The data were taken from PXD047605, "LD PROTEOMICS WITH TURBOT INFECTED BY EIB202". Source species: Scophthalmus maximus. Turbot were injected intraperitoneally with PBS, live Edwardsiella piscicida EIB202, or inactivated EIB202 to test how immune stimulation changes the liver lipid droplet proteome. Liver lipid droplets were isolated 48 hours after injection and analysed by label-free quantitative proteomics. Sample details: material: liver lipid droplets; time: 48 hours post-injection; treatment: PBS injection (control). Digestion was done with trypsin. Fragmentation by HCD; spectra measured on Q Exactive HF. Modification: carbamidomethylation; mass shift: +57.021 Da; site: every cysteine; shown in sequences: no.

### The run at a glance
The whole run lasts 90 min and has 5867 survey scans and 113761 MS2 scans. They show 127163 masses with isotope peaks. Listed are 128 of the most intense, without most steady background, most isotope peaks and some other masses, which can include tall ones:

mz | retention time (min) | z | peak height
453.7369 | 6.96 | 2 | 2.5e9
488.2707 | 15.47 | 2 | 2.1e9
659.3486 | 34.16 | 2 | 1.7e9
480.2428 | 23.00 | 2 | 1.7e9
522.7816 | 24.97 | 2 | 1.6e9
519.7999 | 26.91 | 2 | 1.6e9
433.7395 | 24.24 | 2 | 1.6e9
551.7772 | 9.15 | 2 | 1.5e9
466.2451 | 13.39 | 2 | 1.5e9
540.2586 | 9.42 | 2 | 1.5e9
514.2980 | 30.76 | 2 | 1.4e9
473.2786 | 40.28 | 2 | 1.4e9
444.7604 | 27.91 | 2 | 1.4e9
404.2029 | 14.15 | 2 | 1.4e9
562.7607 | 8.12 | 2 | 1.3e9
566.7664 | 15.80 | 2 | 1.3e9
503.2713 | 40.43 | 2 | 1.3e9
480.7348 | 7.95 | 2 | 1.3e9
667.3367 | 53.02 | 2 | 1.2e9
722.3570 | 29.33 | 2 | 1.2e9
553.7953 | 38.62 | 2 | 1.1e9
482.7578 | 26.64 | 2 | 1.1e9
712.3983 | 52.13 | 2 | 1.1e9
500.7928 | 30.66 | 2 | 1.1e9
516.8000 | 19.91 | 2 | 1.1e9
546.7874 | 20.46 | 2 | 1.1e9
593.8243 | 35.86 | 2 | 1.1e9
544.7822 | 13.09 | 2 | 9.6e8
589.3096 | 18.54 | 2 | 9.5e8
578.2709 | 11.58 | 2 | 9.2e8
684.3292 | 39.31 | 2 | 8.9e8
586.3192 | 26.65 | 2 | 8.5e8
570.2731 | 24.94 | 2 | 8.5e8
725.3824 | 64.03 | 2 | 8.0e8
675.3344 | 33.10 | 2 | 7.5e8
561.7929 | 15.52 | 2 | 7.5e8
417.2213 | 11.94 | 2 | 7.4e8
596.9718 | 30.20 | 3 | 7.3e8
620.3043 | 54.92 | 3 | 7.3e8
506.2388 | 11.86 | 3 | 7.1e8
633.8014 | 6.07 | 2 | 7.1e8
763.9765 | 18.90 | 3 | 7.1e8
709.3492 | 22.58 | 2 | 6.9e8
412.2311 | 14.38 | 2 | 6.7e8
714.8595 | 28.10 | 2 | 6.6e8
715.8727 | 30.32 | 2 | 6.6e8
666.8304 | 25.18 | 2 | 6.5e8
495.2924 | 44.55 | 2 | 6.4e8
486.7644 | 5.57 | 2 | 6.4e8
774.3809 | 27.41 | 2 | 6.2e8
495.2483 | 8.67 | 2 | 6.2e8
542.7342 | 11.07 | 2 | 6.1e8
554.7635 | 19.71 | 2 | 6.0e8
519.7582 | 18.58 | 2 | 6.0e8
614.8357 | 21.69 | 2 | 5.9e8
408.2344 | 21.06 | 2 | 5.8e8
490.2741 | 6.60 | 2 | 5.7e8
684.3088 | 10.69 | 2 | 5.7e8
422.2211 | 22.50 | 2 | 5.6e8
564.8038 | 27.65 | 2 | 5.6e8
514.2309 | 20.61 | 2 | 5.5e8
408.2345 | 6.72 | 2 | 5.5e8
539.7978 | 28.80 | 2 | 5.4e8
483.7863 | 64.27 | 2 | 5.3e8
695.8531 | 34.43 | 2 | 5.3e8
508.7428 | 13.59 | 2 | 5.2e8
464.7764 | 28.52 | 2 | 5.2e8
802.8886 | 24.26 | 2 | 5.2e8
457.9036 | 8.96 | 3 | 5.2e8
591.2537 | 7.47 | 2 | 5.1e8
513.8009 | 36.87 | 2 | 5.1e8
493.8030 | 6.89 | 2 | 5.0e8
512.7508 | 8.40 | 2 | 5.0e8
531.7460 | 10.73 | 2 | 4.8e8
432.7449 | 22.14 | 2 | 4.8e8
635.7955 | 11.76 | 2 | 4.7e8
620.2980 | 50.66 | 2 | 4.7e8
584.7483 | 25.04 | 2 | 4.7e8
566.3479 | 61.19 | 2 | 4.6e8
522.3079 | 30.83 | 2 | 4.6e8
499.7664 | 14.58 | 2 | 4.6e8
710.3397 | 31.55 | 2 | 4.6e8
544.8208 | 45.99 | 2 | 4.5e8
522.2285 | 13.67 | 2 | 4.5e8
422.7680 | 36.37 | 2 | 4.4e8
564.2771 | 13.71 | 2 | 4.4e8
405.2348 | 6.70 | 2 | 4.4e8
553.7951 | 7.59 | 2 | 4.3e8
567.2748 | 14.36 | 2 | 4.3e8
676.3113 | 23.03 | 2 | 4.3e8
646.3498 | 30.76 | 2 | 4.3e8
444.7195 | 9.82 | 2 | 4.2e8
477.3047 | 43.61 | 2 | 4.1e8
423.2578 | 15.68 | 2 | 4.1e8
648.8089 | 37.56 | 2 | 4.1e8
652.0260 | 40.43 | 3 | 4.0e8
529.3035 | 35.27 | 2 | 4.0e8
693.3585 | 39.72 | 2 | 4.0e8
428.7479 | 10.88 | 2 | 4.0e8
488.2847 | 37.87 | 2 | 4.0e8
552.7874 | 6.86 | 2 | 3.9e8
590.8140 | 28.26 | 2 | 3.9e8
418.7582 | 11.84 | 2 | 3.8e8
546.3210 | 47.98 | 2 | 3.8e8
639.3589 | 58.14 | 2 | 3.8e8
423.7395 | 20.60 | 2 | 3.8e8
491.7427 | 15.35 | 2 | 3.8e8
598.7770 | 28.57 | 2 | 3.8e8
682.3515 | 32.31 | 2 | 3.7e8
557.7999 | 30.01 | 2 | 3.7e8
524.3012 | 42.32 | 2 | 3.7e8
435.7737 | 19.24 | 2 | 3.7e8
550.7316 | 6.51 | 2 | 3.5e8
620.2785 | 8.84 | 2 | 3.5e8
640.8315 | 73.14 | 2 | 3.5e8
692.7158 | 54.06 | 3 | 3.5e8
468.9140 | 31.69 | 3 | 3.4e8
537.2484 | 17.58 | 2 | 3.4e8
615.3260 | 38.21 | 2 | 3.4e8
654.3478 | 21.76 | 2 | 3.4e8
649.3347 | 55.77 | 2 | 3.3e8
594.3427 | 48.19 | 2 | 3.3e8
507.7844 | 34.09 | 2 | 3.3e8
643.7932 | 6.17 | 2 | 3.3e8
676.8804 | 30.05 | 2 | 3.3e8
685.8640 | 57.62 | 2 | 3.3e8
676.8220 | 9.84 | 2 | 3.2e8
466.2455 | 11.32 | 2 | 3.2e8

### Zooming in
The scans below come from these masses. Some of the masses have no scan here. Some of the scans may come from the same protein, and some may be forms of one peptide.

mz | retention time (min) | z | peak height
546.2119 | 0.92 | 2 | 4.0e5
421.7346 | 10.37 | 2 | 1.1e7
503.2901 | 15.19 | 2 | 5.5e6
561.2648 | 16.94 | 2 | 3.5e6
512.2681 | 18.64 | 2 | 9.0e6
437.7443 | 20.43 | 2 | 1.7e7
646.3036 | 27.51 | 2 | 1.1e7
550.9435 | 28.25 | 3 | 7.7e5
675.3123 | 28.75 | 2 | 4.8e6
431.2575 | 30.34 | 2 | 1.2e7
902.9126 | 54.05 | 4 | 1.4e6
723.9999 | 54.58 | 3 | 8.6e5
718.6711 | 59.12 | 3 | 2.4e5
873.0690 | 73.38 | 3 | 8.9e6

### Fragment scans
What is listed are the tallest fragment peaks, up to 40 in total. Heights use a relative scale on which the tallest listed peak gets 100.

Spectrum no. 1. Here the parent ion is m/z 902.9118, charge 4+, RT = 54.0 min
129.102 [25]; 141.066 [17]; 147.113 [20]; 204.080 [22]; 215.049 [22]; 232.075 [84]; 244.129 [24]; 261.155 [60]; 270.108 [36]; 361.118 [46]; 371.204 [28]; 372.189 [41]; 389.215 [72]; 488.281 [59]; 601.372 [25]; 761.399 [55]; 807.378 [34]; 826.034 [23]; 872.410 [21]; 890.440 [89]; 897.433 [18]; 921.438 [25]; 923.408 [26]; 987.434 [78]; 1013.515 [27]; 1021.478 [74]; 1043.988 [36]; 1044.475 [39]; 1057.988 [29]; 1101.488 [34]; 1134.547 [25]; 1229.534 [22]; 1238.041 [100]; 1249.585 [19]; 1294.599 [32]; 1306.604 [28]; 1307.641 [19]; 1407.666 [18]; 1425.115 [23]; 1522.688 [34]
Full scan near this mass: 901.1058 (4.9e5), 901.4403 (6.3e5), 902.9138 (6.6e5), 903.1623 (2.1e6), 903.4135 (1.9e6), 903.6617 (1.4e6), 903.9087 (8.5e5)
Matched peaks:
129.102	y(1)-H2O
147.113	y(1)
204.080	a(2)
232.075	b(2)
244.129	y(2)-NH3
261.155	y(2)
361.118	b(3)
371.204	y(3)-H2O
372.189	y(3)-NH3
389.215	y(3)
488.281	y(4)
601.372	y(5)
761.399	y(6)
890.440	y(7)
923.408	b(16)++
987.434	b(17)++
1021.478	y(8)
1043.988	b(18)++
1101.488	b(19)++
1134.547	y(9)
1229.534	b(22)-NH3++
1238.041	b(22)++
1249.585	y(10)
1294.599	b(23)++
1306.604	y(11)
1407.666	y(12)
1522.688	y(13)
Proposed peptide: ACEPVIQVHCHDVADNQIDTGDLMECLVQNK (prob. 99%)
From: Golgi apparatus protein 1 (LOC118302839, A0A8D3D1E3)

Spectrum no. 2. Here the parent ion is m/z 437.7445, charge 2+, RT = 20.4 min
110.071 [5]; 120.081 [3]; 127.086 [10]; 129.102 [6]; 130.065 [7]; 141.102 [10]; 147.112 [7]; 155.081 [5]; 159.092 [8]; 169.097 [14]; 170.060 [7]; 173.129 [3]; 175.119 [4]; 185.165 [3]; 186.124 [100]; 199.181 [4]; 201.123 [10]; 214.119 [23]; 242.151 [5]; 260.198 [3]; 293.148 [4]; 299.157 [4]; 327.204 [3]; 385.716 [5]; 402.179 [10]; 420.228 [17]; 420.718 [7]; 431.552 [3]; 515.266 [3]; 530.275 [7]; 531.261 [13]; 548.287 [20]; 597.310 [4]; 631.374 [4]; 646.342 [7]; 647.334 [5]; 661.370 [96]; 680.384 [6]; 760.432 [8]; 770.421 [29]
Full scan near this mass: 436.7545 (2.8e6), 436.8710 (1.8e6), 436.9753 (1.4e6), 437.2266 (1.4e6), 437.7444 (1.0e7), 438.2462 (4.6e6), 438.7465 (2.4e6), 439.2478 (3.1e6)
Matched peaks:
129.102	y(1)-H2O
147.112	y(1)
186.124	a(2)
214.119	b(2)
242.151	int LQ
260.198	y(2)
327.204	b(3)
402.179	int LQC
420.228	y(3)
515.266	int LQCL
530.275	y(4)-H2O
531.261	y(4)-NH3
548.287	y(4)
661.370	y(5)
760.432	y(6)
Proposed peptide: NVLQCLK (prob. 99%)
From: Golgi apparatus protein 1 (LOC118302839, A0A8D3D1E3)

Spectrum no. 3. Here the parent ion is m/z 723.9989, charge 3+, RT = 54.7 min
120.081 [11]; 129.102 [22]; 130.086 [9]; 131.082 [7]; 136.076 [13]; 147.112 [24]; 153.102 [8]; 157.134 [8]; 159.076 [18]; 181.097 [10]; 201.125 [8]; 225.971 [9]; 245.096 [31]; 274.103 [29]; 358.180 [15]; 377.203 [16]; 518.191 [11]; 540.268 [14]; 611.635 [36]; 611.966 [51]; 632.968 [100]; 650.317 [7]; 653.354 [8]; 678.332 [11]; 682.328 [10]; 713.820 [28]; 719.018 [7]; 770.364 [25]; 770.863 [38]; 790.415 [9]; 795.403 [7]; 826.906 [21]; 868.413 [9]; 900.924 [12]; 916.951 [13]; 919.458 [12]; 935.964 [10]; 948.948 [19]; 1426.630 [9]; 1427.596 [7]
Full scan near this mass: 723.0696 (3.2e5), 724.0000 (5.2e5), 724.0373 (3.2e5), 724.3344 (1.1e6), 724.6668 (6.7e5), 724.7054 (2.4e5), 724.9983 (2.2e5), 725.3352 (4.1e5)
Matched peaks:
129.102	y(1)-H2O
130.086	y(1)-NH3
131.082	a(2)
136.076	immonium Y
147.112	y(1)
159.076	b(2)
274.103	b(3)
358.180	int PM[Oxidation]I
377.203	y(3)
518.191	b(5)
540.268	y(4)
632.968	y(15)+++
653.354	y(5)
713.820	y(11)++
770.364	y(12)++
770.863	y(12)++ iso1
790.415	y(6)
826.906	y(13)++
916.951	y(15)-CH4SO++
919.458	y(7)
948.948	y(15)++
1426.630	y(11)
Proposed peptide: TGDPM[Oxidation]ILSCLM[Oxidation]EHLYTEK (prob. 99%)
From: Golgi apparatus protein 1 (LOC118302839, A0A8D3D1E3)

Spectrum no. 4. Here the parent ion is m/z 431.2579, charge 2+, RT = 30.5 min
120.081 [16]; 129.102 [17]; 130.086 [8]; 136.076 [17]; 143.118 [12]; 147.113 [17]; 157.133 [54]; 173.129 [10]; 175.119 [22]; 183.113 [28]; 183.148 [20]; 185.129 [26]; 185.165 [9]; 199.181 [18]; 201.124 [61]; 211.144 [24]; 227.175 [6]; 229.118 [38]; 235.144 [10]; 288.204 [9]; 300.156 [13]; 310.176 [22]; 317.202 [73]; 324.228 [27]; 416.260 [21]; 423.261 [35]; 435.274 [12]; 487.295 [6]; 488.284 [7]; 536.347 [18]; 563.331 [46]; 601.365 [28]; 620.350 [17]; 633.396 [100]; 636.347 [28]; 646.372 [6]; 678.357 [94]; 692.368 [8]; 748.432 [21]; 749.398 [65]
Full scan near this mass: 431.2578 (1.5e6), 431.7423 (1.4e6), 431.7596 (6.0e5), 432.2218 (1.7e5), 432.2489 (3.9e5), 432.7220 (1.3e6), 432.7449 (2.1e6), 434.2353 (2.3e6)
Matched peaks:
129.102	y(1)-H2O
130.086	y(1)-NH3
136.076	immonium Y
147.113	y(1)
201.124	a(2)
229.118	b(2)
310.176	y(2)
317.202	y(5)++
324.228	int PIL
423.261	y(3)
487.295	int PILY
536.347	y(4)
633.396	y(5)
Proposed peptide: LDPILYK (prob. 99%)
From: Golgi apparatus protein 1 (LOC118302839, A0A8D3D1E3)

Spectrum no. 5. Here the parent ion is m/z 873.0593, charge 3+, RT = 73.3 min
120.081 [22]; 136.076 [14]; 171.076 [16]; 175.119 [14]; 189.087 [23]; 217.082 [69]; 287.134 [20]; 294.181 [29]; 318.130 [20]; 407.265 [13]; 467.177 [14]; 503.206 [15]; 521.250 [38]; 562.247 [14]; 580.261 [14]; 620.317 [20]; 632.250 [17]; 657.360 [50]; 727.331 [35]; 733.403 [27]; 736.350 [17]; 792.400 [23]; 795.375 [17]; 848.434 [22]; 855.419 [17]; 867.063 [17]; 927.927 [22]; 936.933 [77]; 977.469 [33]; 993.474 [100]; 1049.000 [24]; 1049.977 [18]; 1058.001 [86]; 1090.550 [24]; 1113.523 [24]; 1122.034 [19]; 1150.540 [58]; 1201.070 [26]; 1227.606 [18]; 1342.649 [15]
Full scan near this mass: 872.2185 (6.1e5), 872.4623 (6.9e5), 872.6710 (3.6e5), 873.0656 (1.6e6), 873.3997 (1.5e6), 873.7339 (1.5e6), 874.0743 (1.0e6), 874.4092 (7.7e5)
Matched peaks:
175.119	y(1)
189.087	a(2)
217.082	b(2)
287.134	int TGQ
318.130	b(3)
503.206	b(5)
521.250	y(4)
620.317	y(5)
632.250	b(6)
727.331	b(7)-H2O
733.403	y(6)
792.400	y(13)++
848.434	y(7)
867.063	precursor-H2O+++
927.927	y(15)-H2O++
936.933	y(15)++
977.469	y(8)
993.474	y(16)++
1049.000	y(17)-H2O++
1058.001	y(17)++
1090.550	y(9)
1113.523	y(18)-NH3++
1122.034	y(18)++
1150.540	y(19)++
1201.070	y(20)++
1227.606	y(10)
1342.649	y(11)
Proposed peptide: TDTGQELECLQDHLEDLVSVCR (prob. 90%)
From: Golgi apparatus protein 1 (LOC118302839, A0A8D3D1E3)

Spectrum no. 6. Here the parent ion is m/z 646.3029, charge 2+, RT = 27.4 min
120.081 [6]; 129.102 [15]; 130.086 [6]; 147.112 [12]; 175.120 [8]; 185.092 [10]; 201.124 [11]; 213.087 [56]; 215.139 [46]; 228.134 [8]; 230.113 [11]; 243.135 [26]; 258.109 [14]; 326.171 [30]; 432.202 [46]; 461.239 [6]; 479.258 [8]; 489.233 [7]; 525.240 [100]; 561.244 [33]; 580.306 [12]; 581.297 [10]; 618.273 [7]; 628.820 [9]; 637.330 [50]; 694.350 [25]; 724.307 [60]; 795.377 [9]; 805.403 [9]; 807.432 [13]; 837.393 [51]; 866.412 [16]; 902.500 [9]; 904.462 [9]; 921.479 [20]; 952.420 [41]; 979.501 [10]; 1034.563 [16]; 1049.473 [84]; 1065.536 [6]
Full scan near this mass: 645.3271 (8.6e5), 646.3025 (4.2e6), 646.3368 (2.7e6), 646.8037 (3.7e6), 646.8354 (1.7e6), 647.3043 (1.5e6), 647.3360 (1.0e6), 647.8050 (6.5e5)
Matched peaks:
175.120	y(1)
185.092	int PD-CO
213.087	int PD
215.139	a(2)
243.135	b(2)
326.171	int PDL
432.202	y(3)
489.233	int PDLY
525.240	y(8)++
561.244	y(4)
618.273	int PDLYE
724.307	y(5)
837.393	y(6)
952.420	y(7)
1049.473	y(8)
Proposed peptide: LEPDLYEPCR (prob. 99%)
From: Golgi apparatus protein 1 (LOC118302839, A0A8D3D1E3)
Probable co-eluting peptide: QELNLNTGFQK, 2+, precursor 646.34. Ions: y(1) 147.112, b(2) 258.109, y(4) 479.258, y(5) 580.306, y(6) 694.350, y(7) 807.432, y(8) 921.479, y(9) 1034.563

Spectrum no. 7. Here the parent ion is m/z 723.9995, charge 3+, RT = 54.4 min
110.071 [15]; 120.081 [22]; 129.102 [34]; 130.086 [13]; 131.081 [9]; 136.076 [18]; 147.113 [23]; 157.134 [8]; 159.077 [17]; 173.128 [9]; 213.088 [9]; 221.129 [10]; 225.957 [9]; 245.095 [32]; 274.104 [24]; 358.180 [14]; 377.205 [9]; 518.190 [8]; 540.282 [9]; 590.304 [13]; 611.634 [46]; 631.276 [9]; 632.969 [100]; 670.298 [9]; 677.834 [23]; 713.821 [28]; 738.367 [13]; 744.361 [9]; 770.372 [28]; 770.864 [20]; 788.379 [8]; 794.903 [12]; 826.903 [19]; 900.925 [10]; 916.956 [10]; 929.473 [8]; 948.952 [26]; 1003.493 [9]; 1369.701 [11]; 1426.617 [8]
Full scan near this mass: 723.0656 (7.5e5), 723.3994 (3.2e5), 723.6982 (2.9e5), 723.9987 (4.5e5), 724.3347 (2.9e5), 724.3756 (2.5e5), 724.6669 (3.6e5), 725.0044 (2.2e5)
The same precursor as scan 3 and at about the same time. Recurring here: that scan's b(3), b(5), y(1), y(3), y(11)++, y(13)++, y(15)++ and y(15)+++.
Matched peaks:
110.071	immonium H
129.102	y(1)-H2O
130.086	y(1)-NH3
131.081	a(2)
136.076	immonium Y
147.113	y(1)
159.077	b(2)
274.104	b(3)
358.180	int PM[Oxidation]I
377.205	y(3)
518.190	b(5)
631.276	b(6)
632.969	y(15)+++
713.821	y(11)++
744.361	b(7)
794.903	y(13)-CH4SO++
826.903	y(13)++
916.956	y(15)-CH4SO++
948.952	y(15)++
Proposed peptide: TGDPM[Oxidation]ILSCLM[Oxidation]EHLYTEK (prob. 90%)
From: Golgi apparatus protein 1 (LOC118302839, A0A8D3D1E3)

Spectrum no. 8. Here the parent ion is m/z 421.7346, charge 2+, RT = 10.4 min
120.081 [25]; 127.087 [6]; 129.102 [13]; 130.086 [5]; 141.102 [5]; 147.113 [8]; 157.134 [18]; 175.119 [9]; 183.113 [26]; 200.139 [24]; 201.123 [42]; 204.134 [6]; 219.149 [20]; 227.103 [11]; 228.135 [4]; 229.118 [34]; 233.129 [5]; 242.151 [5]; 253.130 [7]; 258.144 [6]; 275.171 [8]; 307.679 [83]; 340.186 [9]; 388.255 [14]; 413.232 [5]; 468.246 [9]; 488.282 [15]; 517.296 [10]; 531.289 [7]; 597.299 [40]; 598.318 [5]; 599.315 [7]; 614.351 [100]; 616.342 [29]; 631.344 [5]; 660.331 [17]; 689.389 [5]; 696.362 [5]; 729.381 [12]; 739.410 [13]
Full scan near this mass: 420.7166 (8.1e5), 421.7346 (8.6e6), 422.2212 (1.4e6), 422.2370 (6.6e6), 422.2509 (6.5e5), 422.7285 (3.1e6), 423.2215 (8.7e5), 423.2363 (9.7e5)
Matched peaks:
129.102	y(1)-H2O
130.086	y(1)-NH3
147.113	y(1)
201.123	a(2)
227.103	int PE
229.118	b(2)
242.151	int LQ
258.144	y(2)-NH3
275.171	y(2)
307.679	y(5)++
340.186	int PEL
388.255	y(3)
468.246	int PELQ
517.296	y(4)
614.351	y(5)
696.362	b(6)
729.381	y(6)
Proposed peptide: LDPELQK (prob. 45%); or IDPEIQK (prob. 45%)
Mass alone cannot separate the I and L versions.
From: Golgi apparatus protein 1 (LOC118302839, A0A8D3D1E3)

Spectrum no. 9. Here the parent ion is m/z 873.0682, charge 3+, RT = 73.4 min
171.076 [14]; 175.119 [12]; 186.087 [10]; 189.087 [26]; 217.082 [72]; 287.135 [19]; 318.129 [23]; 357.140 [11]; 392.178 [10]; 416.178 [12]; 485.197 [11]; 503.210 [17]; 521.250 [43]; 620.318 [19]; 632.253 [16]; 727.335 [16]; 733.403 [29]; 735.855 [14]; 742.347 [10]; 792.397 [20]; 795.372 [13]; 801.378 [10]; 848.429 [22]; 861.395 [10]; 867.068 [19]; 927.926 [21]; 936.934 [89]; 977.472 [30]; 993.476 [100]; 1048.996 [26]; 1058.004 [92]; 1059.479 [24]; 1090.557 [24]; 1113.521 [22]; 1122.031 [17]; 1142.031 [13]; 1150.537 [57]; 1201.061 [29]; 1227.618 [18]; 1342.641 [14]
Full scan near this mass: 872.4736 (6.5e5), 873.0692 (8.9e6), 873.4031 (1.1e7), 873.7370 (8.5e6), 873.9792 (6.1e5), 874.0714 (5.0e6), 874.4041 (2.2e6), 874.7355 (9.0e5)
The same precursor as scan 5 and at about the same time. Shared peaks include that scan's y(11), y(13)++, y(15)++, y(16)++, y(17)++, y(18)++, y(19)++ and y(20)++.
Matched peaks:
175.119	y(1)
186.087	int GQ
189.087	a(2)
217.082	b(2)
287.135	int TGQ
318.129	b(3)
357.140	b(4)-H2O
416.178	int TGQE
485.197	b(5)-H2O
503.210	b(5)
521.250	y(4)
620.318	y(5)
632.253	b(6)
733.403	y(6)
735.855	y(12)++
792.397	y(13)++
848.429	y(7)
867.068	precursor-H2O+++
927.926	y(15)-H2O++
936.934	y(15)++
977.472	y(8)
993.476	y(16)++
1058.004	y(17)++
1090.557	y(9)
1113.521	y(18)-NH3++
1122.031	y(18)++
1142.031	b(20)++
1150.537	y(19)++
1201.061	y(20)++
1227.618	y(10)
1342.641	y(11)
Proposed peptide: TDTGQELECLQDHLEDLVSVCR (prob. 99%)
From: Golgi apparatus protein 1 (LOC118302839, A0A8D3D1E3)

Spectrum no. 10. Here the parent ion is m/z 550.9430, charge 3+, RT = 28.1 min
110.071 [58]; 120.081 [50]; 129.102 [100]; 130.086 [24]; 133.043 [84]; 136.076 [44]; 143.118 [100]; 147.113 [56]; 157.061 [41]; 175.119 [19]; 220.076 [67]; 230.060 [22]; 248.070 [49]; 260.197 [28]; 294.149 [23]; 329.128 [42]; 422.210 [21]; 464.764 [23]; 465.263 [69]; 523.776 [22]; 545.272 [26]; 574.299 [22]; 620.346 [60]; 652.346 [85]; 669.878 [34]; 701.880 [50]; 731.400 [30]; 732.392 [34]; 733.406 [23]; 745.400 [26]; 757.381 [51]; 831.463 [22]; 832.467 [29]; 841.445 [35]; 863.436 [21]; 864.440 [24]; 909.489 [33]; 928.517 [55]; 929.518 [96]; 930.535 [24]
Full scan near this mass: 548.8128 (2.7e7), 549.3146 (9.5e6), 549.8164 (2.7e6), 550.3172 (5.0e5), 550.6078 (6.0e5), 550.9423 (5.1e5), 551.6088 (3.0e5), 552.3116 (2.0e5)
Matched peaks:
110.071	immonium H
120.081	immonium F
129.102	y(1)-H2O
130.086	y(1)-NH3
133.043	a(1)
147.113	y(1)
220.076	a(2)
230.060	b(2)-H2O
248.070	b(2)
294.149	y(2)
329.128	b(3)-H2O
422.210	y(3)
523.776	y(8)++
574.299	y(9)++
620.346	y(11)-CH4SO++
652.346	y(11)++
669.878	y(12)-CH4SO++
701.880	y(12)++
745.400	y(13)++
909.489	y(7)
Proposed peptide: CSVGVTHFQLVQM[Oxidation]K as its M+1 isotope (prob. 99%)
From: Golgi apparatus protein 1 (LOC118302839, A0A8D3D1E3)

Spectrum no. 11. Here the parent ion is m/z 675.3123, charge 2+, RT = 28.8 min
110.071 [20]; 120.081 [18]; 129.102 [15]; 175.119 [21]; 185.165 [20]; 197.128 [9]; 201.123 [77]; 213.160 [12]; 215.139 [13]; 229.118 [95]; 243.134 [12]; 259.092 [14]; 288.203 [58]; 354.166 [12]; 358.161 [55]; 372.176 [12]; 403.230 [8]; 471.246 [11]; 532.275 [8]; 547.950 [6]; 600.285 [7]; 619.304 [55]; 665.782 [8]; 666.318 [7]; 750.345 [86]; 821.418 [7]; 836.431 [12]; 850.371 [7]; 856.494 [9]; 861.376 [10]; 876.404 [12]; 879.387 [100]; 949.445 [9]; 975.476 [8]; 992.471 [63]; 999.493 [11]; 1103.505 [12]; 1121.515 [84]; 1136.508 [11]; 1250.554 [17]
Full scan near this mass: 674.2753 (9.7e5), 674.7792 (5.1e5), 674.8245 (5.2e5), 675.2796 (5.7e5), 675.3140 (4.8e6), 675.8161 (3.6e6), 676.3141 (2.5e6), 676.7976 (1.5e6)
Matched peaks:
175.119	y(1)
201.123	a(2)
215.139	int EL-CO
229.118	b(2)
243.134	int EL
259.092	int EE
288.203	y(2)
354.166	int EEL-H2O
358.161	b(3)
372.176	int EEL
403.230	y(3)
471.246	b(4)
532.275	y(4)
600.285	b(5)
619.304	y(5)
750.345	y(6)
861.376	y(7)-H2O
879.387	y(7)
992.471	y(8)
1103.505	y(9)-H2O
1121.515	y(9)
1250.554	y(10)
Proposed peptide: VEELEMSEDIR (prob. 90%)
From: Golgi apparatus protein 1 (LOC118302839, A0A8D3D1E3)

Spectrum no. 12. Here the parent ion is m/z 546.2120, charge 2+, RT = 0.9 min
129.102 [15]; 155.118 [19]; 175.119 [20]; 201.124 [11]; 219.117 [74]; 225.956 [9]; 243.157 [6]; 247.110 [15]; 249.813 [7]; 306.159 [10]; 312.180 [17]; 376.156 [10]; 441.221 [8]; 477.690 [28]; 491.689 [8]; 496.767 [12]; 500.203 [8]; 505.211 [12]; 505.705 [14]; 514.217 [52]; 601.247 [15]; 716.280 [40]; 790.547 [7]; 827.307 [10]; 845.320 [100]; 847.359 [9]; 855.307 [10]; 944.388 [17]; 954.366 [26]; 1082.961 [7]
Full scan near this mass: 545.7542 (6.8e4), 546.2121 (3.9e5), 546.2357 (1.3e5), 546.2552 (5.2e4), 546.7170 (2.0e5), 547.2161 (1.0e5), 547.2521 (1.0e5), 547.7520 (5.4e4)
Matched peaks:
175.119	y(1)
219.117	a(2)
247.110	b(2)
312.180	y(2)
376.156	b(3)
441.221	y(3)
514.217	precursor-CH4SO++
601.247	y(4)
716.280	y(5)
827.307	y(6)-H2O
845.320	y(6)
944.388	y(7)
Proposed peptide: M[Oxidation]VEDCEHR (prob. 90%)
From: Golgi apparatus protein 1 (LOC118302839, A0A8D3D1E3)

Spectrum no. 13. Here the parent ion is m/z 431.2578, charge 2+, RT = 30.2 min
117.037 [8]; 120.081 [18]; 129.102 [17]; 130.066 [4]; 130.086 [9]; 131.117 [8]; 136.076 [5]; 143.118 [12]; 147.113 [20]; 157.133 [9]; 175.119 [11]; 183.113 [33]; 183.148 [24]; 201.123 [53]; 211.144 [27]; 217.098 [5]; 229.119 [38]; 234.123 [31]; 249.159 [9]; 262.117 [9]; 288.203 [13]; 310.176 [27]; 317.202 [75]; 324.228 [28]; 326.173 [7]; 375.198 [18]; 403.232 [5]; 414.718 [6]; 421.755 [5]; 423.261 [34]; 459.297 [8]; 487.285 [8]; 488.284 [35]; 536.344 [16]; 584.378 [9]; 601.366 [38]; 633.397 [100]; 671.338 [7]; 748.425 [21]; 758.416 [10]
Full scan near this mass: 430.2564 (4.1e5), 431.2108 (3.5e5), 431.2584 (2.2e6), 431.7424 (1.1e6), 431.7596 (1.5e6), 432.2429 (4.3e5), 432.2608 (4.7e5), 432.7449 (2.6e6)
The same precursor as scan 4 and at about the same time. Recurring here: that scan's b(2), y(1), y(2), y(3), y(4), y(5) and y(5)++.
Matched peaks:
129.102	y(1)-H2O
130.086	y(1)-NH3
136.076	immonium Y
147.113	y(1)
183.148	int PI-CO
201.123	a(2)
211.144	int PI
229.119	b(2)
310.176	y(2)
317.202	y(5)++
324.228	int PIL
326.173	b(3)
423.261	y(3)
536.344	y(4)
633.397	y(5)
748.425	y(6)
Proposed peptide: LDPILYK (prob. 99%)
From: Golgi apparatus protein 1 (LOC118302839, A0A8D3D1E3)

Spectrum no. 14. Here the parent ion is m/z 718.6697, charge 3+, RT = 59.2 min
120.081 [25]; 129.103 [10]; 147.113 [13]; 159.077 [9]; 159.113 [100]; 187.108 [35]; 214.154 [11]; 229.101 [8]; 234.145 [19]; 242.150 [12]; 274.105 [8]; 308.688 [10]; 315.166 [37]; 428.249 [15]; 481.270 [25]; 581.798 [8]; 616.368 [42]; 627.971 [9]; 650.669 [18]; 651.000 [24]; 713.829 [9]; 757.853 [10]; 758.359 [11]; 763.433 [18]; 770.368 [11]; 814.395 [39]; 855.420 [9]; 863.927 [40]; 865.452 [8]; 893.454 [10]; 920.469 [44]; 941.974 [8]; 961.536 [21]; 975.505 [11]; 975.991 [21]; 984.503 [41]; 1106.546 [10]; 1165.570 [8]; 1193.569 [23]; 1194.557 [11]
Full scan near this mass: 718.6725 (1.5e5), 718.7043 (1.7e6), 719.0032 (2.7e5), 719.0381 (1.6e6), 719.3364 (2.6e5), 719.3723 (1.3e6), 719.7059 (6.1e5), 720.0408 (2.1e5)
Against scan 3, this peptide measures about 15.99 Da lighter. Shared peaks include scan 3's b(2), b(3), y(1), y(11)++ and y(12)++.
Matched peaks:
129.103	y(1)-H2O
147.113	y(1)
159.077	b(2)
274.105	b(3)
713.829	y(11)++
770.368	y(12)++
Proposed peptide: TGDPMILSCLM[Oxidation]EHLYTEK (prob. 90%)
From: Golgi apparatus protein 1 (LOC118302839, A0A8D3D1E3)

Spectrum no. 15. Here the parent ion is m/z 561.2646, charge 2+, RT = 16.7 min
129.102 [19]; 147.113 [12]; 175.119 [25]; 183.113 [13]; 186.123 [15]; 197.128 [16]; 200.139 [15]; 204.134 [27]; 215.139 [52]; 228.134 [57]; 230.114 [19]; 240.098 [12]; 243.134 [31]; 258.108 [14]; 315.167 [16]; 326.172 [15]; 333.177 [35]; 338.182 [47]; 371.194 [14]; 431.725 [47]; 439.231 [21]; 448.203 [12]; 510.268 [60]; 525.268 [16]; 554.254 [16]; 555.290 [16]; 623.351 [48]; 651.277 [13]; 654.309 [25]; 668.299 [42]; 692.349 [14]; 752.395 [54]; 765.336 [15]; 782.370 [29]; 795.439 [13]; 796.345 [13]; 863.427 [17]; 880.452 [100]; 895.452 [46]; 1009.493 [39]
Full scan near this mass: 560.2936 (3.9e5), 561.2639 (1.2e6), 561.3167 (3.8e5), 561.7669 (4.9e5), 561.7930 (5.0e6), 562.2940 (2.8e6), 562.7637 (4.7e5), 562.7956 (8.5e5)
Matched peaks:
175.119	y(1)
197.128	a(2)
326.172	b(3)
338.182	y(2)
554.254	y(4)
651.277	y(5)-NH3
668.299	y(5)
Proposed peptide: [Gln->pyro-Glu]-QITQNTDYR (prob. 99%)
From: Golgi apparatus protein 1 (LOC118302839, A0A8D3D1E3)
Probable co-eluting peptide: LEQEIATYR, 2+, precursor 561.79. Ions: b(2) 243.134, b(3) 371.194, y(3) 439.231, y(4) 510.268, y(5) 623.351, y(6) 752.395, y(7) 880.452, y(8) 1009.493

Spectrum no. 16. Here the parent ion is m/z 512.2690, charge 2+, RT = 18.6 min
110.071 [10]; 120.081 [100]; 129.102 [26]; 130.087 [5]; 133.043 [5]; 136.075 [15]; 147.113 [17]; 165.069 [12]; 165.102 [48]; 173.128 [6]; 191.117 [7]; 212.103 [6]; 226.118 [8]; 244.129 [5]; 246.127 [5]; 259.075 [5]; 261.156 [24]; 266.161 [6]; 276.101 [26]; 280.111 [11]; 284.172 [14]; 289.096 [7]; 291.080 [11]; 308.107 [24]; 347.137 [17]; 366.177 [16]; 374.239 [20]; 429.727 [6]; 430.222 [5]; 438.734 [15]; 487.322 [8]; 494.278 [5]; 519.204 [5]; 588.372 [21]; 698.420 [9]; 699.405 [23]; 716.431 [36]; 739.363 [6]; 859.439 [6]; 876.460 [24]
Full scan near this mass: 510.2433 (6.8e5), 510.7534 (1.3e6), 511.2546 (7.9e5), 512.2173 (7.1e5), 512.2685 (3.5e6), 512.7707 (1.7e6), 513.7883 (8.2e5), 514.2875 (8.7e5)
Matched peaks:
120.081	immonium F
129.102	y(1)-H2O
130.087	y(1)-NH3
133.043	immonium C(cam)
147.113	y(1)
244.129	y(2)-NH3
261.156	y(2)
280.111	a(2)
289.096	int CQ
308.107	b(2)
374.239	y(3)
429.727	y(7)-H2O++
430.222	y(7)-NH3++
438.734	y(7)++
487.322	y(4)
519.204	b(4)-H2O
588.372	y(5)
698.420	y(6)-H2O
699.405	y(6)-NH3
716.431	y(6)
859.439	y(7)-NH3
876.460	y(7)
Proposed peptide: FCQTILNK (prob. 99%)
From: Golgi apparatus protein 1 (LOC118302839, A0A8D3D1E3)

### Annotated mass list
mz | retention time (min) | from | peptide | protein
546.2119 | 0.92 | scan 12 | M[Oxidation]VEDCEHR | Golgi apparatus protein 1 (A0A8D3D1E3)
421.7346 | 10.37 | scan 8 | LDPELQK (I or L uncertain) | Golgi apparatus protein 1 (A0A8D3D1E3)
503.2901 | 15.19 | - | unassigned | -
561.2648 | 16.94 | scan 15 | [Gln->pyro-Glu]-QITQNTDYR | Golgi apparatus protein 1 (A0A8D3D1E3)
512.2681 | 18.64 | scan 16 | FCQTILNK | Golgi apparatus protein 1 (A0A8D3D1E3)
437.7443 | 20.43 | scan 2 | NVLQCLK | Golgi apparatus protein 1 (A0A8D3D1E3)
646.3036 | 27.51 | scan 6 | LEPDLYEPCR | Golgi apparatus protein 1 (A0A8D3D1E3)
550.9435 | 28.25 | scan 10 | CSVGVTHFQLVQM[Oxidation]K as its M+1 isotope | Golgi apparatus protein 1 (A0A8D3D1E3)
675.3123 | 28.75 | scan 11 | VEELEMSEDIR | Golgi apparatus protein 1 (A0A8D3D1E3)
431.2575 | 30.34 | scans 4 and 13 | LDPILYK | Golgi apparatus protein 1 (A0A8D3D1E3)
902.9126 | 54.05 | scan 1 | ACEPVIQVHCHDVADNQIDTGDLMECLVQNK | Golgi apparatus protein 1 (A0A8D3D1E3)
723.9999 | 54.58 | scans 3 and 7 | TGDPM[Oxidation]ILSCLM[Oxidation]EHLYTEK | Golgi apparatus protein 1 (A0A8D3D1E3)
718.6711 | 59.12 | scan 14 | TGDPMILSCLM[Oxidation]EHLYTEK | Golgi apparatus protein 1 (A0A8D3D1E3)
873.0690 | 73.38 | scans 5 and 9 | TDTGQELECLQDHLEDLVSVCR | Golgi apparatus protein 1 (A0A8D3D1E3)

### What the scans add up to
- Scans 1, 2, 3, 4, 5, 6, 7, 8, 9, 10, 11, 12, 13, 14, 15 and 16: 12 peptides of Golgi apparatus protein 1 (LOC118302839, A0A8D3D1E3). These scans cover residues 485-510, 524-530, 596-602, 616-637, 660-690, 699-712, 772-792, 864-870, 890-898 and 914-921 of its 1168 residues.